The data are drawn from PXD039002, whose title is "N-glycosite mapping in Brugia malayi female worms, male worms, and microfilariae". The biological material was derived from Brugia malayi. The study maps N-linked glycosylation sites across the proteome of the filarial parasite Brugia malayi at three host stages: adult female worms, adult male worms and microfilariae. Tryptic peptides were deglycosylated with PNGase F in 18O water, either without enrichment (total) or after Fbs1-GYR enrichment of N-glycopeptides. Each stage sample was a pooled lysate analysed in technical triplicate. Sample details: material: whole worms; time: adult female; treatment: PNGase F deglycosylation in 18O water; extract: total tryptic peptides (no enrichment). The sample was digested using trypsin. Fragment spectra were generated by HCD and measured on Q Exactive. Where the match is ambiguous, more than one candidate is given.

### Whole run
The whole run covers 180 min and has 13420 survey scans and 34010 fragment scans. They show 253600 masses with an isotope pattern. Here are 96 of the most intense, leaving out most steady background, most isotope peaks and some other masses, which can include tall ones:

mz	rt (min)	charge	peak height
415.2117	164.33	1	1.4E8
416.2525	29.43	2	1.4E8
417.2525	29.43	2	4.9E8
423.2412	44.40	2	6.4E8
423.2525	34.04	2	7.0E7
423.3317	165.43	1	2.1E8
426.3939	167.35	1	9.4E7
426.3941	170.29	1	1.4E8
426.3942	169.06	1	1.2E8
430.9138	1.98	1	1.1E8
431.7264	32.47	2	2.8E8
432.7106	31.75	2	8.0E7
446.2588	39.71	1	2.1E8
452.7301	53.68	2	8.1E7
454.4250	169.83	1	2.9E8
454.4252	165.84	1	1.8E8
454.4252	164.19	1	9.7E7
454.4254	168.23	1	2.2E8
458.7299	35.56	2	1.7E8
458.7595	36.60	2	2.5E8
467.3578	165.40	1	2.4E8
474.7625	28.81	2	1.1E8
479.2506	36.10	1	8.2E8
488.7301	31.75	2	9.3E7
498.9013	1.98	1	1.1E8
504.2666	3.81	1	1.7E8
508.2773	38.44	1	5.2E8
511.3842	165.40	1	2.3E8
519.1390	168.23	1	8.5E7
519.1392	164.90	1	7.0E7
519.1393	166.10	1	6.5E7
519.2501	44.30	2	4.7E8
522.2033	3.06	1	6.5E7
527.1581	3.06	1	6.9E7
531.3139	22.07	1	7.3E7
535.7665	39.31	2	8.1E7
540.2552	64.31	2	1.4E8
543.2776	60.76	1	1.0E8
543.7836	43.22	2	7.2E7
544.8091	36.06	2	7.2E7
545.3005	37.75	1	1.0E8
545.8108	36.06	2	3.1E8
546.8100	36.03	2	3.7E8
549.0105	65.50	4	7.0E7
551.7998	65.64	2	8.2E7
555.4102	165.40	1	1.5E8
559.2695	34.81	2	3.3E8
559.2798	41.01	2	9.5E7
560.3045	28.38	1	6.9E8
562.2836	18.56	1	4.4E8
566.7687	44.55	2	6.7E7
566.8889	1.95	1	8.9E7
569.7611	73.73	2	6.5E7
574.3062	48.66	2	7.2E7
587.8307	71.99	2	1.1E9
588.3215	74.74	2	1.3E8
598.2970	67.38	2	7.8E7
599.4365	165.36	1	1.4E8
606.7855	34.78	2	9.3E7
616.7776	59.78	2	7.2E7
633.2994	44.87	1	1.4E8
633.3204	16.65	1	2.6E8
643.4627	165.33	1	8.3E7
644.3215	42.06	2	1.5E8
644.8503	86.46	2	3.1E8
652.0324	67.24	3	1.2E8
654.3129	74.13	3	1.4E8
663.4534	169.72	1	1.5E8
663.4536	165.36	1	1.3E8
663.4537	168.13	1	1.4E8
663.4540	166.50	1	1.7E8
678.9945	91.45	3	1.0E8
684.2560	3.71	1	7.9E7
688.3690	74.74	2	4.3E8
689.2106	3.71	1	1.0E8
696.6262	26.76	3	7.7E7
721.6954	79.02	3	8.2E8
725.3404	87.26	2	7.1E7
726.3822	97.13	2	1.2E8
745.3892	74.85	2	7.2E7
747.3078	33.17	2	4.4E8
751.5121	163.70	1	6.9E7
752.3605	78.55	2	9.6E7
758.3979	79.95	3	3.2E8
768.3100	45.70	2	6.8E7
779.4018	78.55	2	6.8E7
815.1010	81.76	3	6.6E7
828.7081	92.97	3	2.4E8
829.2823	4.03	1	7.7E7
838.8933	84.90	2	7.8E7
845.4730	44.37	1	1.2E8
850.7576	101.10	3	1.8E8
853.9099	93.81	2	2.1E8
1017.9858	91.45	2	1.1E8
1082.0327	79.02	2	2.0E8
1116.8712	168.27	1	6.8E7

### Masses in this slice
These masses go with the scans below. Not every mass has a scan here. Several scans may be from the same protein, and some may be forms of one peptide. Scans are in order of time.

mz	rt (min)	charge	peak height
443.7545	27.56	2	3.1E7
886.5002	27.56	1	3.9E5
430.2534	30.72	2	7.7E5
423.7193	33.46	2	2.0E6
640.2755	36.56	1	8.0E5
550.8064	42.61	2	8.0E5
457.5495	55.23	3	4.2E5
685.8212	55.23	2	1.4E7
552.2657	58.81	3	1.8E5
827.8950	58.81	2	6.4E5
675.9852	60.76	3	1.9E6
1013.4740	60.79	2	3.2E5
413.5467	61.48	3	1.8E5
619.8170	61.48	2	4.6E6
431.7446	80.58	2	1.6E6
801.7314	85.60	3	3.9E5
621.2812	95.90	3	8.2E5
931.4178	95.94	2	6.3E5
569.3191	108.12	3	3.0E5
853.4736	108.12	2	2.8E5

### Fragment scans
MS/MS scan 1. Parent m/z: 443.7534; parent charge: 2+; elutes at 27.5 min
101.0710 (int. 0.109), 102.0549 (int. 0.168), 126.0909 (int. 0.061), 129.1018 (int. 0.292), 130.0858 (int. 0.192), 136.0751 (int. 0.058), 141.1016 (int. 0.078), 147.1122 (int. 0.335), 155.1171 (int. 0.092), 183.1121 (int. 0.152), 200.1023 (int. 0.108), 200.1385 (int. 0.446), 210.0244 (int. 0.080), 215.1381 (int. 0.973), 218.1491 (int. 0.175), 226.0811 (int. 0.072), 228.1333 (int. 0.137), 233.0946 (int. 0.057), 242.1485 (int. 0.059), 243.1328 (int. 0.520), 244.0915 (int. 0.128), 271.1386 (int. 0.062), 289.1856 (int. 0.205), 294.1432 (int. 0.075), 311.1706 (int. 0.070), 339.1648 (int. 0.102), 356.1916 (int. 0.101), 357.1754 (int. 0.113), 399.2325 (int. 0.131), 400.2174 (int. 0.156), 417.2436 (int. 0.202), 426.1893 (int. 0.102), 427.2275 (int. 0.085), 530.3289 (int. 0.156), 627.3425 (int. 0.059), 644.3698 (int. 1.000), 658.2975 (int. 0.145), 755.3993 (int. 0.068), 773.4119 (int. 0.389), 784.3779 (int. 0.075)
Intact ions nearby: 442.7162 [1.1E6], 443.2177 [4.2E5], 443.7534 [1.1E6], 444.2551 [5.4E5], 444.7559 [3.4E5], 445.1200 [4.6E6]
Proposed sequence: LENIQAAK
Match confidence: confident
Labelled peaks:
147.11: y1
218.15: y2
289.19: y3
417.24: y4
530.33: y5
644.37: y6
773.41: y7
243.13: b2
357.18: b3
129.10: y1-H2O
130.09: y1-NH3
200.14: y2-H2O
399.23: y4-H2O
400.22: y4-NH3
627.34: y6-NH3
755.40: y7-H2O
339.16: b3-H2O
215.14: a2
200.10: internal QA
226.08: internal EN-H2O
228.13: internal NI
242.15: internal IQ
244.09: internal EN
271.14: internal QAA
356.19: internal NIQ
427.23: internal NIQA
101.07: Q immonium
102.05: E immonium

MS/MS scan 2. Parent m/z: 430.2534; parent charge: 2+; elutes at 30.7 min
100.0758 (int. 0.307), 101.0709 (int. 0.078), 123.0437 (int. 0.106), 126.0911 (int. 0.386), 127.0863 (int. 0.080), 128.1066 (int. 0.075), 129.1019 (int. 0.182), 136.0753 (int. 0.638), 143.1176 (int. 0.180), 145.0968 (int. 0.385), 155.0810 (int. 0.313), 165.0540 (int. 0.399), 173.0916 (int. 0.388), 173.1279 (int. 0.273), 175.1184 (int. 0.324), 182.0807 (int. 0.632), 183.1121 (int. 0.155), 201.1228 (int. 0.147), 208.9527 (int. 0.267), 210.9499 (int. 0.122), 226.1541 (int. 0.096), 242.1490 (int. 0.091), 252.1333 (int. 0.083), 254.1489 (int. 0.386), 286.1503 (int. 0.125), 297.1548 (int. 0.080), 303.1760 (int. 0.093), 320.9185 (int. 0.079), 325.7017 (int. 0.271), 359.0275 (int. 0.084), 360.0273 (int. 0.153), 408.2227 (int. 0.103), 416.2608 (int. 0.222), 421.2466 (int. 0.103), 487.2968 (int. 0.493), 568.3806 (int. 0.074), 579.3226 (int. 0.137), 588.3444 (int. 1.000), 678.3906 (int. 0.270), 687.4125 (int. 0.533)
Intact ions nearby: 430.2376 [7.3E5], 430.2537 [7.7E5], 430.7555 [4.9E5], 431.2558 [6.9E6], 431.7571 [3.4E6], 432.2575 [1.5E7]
Proposed sequence: ATVTALQR
Match confidence: confident
Labelled peaks:
175.12: y1
303.18: y2
416.26: y3
487.30: y4
588.34: y5
687.41: y6
173.09: b2
286.15: y2-NH3
155.08: b2-H2O
254.15: b3-H2O
145.10: a2
421.25: p-H2O++
173.13: internal TV-CO
183.11: internal TV-H2O
201.12: internal TV
242.15: internal LQ
101.07: Q immonium

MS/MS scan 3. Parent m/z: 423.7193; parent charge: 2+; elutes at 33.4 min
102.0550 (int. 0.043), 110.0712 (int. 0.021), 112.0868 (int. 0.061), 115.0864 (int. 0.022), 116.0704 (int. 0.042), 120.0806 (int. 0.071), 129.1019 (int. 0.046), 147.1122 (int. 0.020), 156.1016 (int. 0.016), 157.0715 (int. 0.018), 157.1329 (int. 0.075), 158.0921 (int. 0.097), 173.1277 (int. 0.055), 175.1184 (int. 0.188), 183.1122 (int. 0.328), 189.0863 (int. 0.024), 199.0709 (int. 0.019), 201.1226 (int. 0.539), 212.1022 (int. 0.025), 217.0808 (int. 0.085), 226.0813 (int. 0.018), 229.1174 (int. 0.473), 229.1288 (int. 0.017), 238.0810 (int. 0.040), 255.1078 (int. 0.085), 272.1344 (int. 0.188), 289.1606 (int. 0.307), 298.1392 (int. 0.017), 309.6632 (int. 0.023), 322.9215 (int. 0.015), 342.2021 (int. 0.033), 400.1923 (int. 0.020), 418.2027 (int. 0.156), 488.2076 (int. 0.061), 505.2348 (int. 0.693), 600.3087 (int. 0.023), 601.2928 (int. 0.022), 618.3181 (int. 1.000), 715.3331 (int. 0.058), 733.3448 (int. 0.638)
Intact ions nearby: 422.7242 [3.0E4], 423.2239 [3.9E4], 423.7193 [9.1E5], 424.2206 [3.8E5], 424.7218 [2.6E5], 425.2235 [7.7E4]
Proposed sequence: LDLSENR
Match confidence: confident
Labelled peaks:
175.12: y1
289.16: y2
418.20: y3
505.23: y4
618.32: y5
309.66: y5++
733.34: y6
229.12: b2
342.20: b3
158.09: y1-NH3
272.13: y2-NH3
400.19: y3-H2O
488.21: y4-NH3
600.31: y5-H2O
601.29: y5-NH3
715.33: y6-H2O
201.12: a2
189.09: internal SE-CO
199.07: internal SE-H2O
217.08: internal SE
102.06: E immonium
112.09: R-NH3 immonium

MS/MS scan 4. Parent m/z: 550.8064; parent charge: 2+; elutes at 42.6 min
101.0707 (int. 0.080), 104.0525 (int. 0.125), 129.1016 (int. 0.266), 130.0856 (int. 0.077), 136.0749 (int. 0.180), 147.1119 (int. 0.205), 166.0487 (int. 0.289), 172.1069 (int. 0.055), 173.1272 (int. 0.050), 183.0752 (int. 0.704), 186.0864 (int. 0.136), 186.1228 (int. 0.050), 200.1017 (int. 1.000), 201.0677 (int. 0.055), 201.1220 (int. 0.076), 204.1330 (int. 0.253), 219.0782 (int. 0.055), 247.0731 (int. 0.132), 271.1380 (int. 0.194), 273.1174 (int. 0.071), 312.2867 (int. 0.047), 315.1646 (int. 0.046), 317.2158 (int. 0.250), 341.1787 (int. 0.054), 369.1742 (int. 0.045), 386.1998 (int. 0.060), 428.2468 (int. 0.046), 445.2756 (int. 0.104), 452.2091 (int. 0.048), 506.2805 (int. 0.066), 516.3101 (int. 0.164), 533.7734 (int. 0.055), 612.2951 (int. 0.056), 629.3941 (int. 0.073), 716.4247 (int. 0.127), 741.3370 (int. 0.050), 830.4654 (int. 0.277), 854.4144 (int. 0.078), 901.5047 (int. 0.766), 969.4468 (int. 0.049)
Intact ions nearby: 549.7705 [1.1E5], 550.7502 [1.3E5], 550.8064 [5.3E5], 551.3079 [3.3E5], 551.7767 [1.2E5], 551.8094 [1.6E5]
Proposed sequence: AQANSLAQLGK
Match confidence: confident
Labelled peaks:
147.11: y1
204.13: y2
317.22: y3
445.28: y4
516.31: y5
629.39: y6
716.42: y7
830.47: y8
901.50: y9
200.10: b2
271.14: b3
129.10: y1-H2O
130.09: y1-NH3
186.12: y2-H2O
428.25: y4-NH3
506.28: y10-H2O++
183.08: b2-NH3
172.11: a2
173.13: internal SL-CO
186.09: internal AN
201.12: internal SL
273.12: internal ANS
315.16: internal NSL
386.20: internal ANSL
101.07: Q immonium

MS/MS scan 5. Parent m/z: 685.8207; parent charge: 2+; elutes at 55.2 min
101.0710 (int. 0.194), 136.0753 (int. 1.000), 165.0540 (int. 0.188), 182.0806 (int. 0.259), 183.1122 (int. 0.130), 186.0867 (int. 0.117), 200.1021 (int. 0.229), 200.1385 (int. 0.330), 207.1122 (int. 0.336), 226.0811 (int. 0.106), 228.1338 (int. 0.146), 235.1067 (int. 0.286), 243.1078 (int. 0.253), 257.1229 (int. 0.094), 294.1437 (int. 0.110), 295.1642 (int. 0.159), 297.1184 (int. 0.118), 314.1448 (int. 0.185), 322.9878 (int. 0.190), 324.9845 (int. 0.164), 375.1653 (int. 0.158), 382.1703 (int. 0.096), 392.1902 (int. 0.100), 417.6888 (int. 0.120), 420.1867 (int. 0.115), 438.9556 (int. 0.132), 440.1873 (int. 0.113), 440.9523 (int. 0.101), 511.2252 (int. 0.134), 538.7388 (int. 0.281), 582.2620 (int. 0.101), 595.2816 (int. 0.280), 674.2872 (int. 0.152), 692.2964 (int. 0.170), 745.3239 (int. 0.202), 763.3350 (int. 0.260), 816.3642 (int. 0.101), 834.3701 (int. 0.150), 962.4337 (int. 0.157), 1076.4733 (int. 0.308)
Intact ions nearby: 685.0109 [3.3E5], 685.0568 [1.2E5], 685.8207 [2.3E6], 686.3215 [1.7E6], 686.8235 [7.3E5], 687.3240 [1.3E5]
Proposed sequence: YAGGAGSGAAAQNLY
Match confidence: confident
Labelled peaks:
182.08: y1
295.16: y2
235.11: b2
420.19: b5
692.30: b9
763.34: b10
834.37: b11
962.43: b12
1076.47: b13
674.29: b9-H2O
745.32: b10-H2O
816.36: b11-H2O
207.11: a2
392.19: a5
186.09: internal AGG
200.10: internal AQ
200.14: internal NL-CO
228.13: internal NL
243.11: internal QN
257.12: internal AGGA
314.14: internal AQN
101.07: Q immonium
136.08: Y immonium

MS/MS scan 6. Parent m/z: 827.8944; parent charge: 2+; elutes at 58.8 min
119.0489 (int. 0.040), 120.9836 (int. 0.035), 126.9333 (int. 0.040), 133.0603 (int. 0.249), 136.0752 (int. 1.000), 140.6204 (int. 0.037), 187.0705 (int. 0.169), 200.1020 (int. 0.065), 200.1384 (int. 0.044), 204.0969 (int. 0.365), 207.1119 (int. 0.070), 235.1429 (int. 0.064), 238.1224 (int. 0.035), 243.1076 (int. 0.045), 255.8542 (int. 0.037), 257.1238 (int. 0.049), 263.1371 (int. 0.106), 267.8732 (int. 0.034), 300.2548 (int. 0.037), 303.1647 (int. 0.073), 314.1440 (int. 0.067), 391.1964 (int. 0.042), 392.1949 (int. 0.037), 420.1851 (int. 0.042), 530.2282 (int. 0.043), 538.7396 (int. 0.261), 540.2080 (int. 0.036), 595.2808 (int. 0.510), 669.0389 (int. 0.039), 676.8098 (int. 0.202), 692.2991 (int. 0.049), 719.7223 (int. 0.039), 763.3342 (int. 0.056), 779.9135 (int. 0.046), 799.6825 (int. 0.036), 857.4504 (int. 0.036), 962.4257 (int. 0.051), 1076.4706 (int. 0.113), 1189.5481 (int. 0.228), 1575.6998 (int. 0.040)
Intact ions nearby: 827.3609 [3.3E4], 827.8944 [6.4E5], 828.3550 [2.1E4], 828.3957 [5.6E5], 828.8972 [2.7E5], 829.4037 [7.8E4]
Relative to scan 5, this peptide measures about 284.15 Da heavier. The peaks in common include scan 5's b5, b9, b10, b12 and b13.
Proposed sequence: YAGGAGSGAAAQNLYVAN
Match confidence: confident
Labelled peaks:
133.06: y1
204.10: y2
303.16: y3
420.19: b5
692.30: b9
763.33: b10
962.43: b12
1076.47: b13
1189.55: b14
187.07: y2-NH3
207.11: a2
200.10: internal AQ
235.14: internal YV-CO
243.11: internal QN
257.12: internal AGGA
263.14: internal YV
314.14: internal AQN
391.20: internal NLY
136.08: Y immonium

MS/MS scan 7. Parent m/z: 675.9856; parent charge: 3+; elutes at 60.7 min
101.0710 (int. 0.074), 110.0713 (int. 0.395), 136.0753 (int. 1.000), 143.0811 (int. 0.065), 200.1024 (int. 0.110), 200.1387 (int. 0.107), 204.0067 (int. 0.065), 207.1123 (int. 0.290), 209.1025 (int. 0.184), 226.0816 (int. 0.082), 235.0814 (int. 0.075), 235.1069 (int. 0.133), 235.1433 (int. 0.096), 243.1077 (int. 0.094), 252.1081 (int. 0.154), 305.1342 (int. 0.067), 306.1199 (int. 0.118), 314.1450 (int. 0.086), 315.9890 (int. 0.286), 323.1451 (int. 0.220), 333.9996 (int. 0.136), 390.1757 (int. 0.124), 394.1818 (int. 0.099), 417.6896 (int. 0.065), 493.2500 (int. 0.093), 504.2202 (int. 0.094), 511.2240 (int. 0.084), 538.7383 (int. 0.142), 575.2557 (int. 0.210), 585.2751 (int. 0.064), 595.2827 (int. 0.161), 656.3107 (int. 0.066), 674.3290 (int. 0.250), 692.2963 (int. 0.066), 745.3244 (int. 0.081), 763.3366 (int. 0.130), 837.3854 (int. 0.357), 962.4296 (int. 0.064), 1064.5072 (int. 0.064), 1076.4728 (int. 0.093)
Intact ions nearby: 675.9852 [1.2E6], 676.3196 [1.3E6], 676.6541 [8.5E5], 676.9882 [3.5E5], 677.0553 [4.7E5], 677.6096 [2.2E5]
Compared with scan 6, the neutral mass is about 371.16 Da heavier. Recurring here: that scan's b9, b10, b12 and b13. Shifted by that mass: scan 6's y1 to 504.22 (y4 here), y2 to 575.26 (y5 here), y3 to 674.33 (y6 here).
Proposed sequence: YAGGAGSGAAAQNLYVANHAY
Match confidence: confident
Labelled peaks:
390.18: y3
504.22: y4
575.26: y5
674.33: y6
837.39: y7
1064.51: y9
235.11: b2
692.30: b9
763.34: b10
962.43: b12
1076.47: b13
745.32: b10-H2O
207.11: a2
143.08: internal AA
200.10: internal AQ
209.10: internal HA
243.11: internal QN
252.11: internal NH
314.15: internal AQN
323.15: internal ANH
394.18: internal ANHA
101.07: Q immonium
110.07: H immonium
136.08: Y immonium

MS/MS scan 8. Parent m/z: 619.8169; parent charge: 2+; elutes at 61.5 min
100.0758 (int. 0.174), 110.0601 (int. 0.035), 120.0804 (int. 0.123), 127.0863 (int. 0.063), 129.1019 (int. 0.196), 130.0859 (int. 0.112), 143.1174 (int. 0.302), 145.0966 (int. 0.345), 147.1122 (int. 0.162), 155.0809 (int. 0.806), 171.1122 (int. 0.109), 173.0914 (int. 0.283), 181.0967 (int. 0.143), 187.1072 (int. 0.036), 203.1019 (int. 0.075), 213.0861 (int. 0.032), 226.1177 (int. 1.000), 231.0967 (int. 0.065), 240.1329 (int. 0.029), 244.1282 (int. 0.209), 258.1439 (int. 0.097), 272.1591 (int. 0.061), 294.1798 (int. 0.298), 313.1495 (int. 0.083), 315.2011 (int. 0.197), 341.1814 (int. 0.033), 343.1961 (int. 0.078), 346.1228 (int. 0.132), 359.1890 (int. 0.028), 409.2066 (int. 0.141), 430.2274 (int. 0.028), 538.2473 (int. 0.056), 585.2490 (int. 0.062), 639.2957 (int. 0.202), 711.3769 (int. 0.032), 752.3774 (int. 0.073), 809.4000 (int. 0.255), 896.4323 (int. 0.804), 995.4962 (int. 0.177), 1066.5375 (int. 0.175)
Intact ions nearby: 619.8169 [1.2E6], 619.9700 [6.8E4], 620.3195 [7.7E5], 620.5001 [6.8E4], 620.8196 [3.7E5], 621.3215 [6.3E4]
Proposed sequence: ATAVSGLTEDFK
Match confidence: confident
Labelled peaks:
147.11: y1
294.18: y2
409.21: y3
538.25: y4
639.30: y5
752.38: y6
809.40: y7
896.43: y8
995.50: y9
1066.54: y10
173.09: b2
244.13: b3
343.20: b4
430.23: b5
129.10: y1-H2O
130.09: y1-NH3
155.08: b2-H2O
226.12: b3-H2O
145.10: a2
315.20: a4
143.12: internal AV-CO
171.11: internal AV
187.11: internal VS
203.10: internal TE-CO
213.09: internal TE-H2O
231.10: internal TE
240.13: internal AVS-H2O
258.14: internal AVS
272.16: internal TAV
346.12: internal TED
359.19: internal TAVS
120.08: F immonium

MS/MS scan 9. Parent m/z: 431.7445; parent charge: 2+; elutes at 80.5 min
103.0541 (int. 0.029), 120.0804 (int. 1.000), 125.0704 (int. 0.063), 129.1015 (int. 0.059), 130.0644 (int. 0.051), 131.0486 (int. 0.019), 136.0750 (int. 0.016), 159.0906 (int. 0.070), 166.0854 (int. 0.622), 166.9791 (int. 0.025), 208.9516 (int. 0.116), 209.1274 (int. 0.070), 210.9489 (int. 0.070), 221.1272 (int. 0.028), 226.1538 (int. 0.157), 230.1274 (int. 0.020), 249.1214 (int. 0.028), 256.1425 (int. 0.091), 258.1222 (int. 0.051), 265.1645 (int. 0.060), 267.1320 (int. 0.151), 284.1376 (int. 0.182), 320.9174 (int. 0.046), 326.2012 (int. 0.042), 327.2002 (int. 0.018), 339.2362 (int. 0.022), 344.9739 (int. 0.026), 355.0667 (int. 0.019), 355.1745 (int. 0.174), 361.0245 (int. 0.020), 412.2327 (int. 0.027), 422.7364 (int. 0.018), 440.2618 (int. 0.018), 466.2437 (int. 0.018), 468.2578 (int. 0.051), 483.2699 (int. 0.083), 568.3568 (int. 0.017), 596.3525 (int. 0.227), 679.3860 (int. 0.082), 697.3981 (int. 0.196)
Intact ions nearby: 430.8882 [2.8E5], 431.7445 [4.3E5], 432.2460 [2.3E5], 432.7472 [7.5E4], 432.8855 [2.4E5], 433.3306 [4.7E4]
Proposed sequence: KPWALTF
Match confidence: confident
Labelled peaks:
166.09: y1
267.13: y2
226.15: b2
412.23: b3
483.27: b4
596.35: b5
697.40: b6
249.12: y2-H2O
209.13: b2-NH3
466.24: b4-NH3
679.39: b6-H2O
568.36: a5
422.74: p-H2O++
230.13: internal WA-CO
256.14: internal PW-CO
258.12: internal WA
284.14: internal PW
355.17: internal PWA
468.26: internal PWAL
120.08: F immonium
159.09: W immonium

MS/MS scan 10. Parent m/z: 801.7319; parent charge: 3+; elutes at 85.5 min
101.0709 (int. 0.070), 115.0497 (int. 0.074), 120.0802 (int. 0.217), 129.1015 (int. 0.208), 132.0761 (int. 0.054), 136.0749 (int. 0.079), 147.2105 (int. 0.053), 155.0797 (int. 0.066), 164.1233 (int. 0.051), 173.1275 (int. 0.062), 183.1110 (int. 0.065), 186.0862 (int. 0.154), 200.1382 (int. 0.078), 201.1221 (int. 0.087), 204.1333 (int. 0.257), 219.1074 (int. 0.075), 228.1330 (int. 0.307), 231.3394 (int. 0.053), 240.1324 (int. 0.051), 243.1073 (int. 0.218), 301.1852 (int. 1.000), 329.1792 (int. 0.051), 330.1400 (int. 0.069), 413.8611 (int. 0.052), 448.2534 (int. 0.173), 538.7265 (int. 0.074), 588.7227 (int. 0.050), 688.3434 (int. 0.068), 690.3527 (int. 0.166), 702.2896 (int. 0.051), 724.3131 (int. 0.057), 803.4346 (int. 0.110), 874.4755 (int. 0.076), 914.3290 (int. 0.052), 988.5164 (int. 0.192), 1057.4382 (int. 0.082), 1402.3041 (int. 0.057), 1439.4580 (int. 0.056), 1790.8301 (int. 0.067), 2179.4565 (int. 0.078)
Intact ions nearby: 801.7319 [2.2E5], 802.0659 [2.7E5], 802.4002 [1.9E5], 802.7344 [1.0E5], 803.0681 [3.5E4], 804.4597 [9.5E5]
Proposed sequence: LSGGQSEEDATLNLNAINQFPGK
Match confidence: probable
Labelled peaks:
204.13: y2
301.19: y3
448.25: y4
690.35: y6
803.43: y7
874.48: y8
988.52: y9
201.12: b2
129.10: y1-H2O
183.11: b2-H2O
240.13: b3-H2O
1057.44: b11-H2O
173.13: a2
115.05: internal GG
155.08: internal PG
186.09: internal GQ
200.14: internal LN-CO
228.13: internal LN
243.11: internal NQ
329.18: internal TLN
330.14: internal SGGQ
101.07: Q immonium
120.08: F immonium

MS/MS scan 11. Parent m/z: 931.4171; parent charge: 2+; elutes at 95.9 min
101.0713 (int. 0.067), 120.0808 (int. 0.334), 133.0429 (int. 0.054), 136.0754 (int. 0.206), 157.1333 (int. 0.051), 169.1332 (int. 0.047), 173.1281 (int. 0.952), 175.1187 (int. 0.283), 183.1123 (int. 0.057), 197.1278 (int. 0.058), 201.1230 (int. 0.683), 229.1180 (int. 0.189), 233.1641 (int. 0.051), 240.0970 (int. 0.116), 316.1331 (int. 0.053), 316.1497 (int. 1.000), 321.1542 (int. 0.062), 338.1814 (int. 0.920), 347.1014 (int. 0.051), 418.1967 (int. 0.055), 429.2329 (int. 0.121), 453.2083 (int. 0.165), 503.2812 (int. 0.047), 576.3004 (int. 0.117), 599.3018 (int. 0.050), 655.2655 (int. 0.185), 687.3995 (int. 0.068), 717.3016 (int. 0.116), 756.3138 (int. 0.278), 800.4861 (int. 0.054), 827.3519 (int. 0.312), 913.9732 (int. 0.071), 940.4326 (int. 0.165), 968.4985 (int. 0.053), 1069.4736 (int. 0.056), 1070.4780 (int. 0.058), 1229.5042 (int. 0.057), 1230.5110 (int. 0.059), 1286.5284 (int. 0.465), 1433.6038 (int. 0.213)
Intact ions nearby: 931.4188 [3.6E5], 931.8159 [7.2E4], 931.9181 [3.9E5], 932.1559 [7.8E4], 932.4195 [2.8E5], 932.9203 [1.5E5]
Proposed sequence: SLDLFGC[Carbamidomethyl]ELATSDDYR
Match confidence: confident
Labelled peaks:
175.12: y1
338.18: y2
453.21: y3
655.27: y5
756.31: y6
827.35: y7
940.43: y8
1069.47: y9
1229.50: y10
1286.53: y11
1433.60: y12
717.30: y12++
201.12: b2
316.15: b3
429.23: b4
576.30: b5
321.15: y2-NH3
183.11: b2-H2O
173.13: a2
229.12: internal LD
347.10: internal GC[Carbamidomethyl]E
120.08: F immonium
133.04: C(cam) immonium
136.08: Y immonium
1070.48: y9 iso1
1230.51: y10 iso1

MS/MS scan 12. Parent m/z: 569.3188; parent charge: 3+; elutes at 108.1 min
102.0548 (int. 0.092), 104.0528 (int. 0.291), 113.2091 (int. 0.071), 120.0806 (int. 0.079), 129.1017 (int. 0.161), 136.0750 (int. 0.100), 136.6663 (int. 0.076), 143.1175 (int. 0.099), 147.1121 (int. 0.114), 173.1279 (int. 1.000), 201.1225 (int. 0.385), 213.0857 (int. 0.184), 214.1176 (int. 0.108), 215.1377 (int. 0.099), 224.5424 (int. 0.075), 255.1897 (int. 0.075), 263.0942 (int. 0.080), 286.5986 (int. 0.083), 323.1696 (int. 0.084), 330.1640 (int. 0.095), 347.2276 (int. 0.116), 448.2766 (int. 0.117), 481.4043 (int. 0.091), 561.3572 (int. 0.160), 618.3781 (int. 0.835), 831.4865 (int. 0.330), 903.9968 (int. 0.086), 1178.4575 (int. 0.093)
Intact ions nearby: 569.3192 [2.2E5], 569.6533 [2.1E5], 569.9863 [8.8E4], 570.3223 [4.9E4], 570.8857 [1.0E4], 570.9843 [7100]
Proposed sequence: SLETLSMINVGLTSLK
Match confidence: confident
Labelled peaks:
147.11: y1
347.23: y3
448.28: y4
561.36: y5
618.38: y6
831.49: y8
201.12: b2
330.16: b3
129.10: y1-H2O
173.13: a2
214.12: internal NV
215.14: internal TL
102.05: E immonium
104.05: M immonium

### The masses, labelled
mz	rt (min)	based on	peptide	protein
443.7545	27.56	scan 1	LENIQAAK	bma-aldo-1
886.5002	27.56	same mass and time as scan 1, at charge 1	LENIQAAK	bma-aldo-1
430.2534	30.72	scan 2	ATVTALQR	bma-aldo-1
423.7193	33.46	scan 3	LDLSENR	Bm5853 (A0A1I9GDI3)
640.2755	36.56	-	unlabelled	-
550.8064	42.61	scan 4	AQANSLAQLGK	bma-aldo-1
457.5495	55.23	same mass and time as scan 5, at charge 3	YAGGAGSGAAAQNLY	bma-aldo-1
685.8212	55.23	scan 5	YAGGAGSGAAAQNLY	bma-aldo-1
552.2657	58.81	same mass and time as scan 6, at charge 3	YAGGAGSGAAAQNLYVAN	bma-aldo-1
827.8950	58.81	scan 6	YAGGAGSGAAAQNLYVAN	bma-aldo-1
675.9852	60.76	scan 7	YAGGAGSGAAAQNLYVANHAY	bma-aldo-1
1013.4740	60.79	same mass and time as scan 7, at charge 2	YAGGAGSGAAAQNLYVANHAY	bma-aldo-1
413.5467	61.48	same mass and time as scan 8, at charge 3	ATAVSGLTEDFK	Bm5853 (A0A1I9GDI3)
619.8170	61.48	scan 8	ATAVSGLTEDFK	Bm5853 (A0A1I9GDI3)
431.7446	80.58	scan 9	KPWALTF	bma-aldo-1
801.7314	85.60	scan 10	LSGGQSEEDATLNLNAINQFPGK	bma-aldo-1
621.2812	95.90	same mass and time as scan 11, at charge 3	SLDLFGC[Carbamidomethyl]ELATSDDYR	Bm5853 (A0A1I9GDI3)
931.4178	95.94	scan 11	SLDLFGC[Carbamidomethyl]ELATSDDYR	Bm5853 (A0A1I9GDI3)
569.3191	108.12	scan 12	SLETLSMINVGLTSLK	Bm5853 (A0A1I9GDI3)
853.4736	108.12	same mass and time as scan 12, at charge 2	SLETLSMINVGLTSLK	Bm5853 (A0A1I9GDI3)

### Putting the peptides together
- Scans 1, 2, 4, 5, 6, 7, 9 and 10: 8 peptides of Fructose-bisphosphate aldolase (bma-aldo-1, A0A0H5S7G0). These scans cover residues 252-259, 271-300, 318-325 and 332-363 of its 363 residues.
- Scans 3, 8, 11 and 12: 4 peptides of Bm5853 (Bm5853, A0A1I9GDI3). These scans cover residues 58-85, 96-102 and 143-158 of its 279 residues.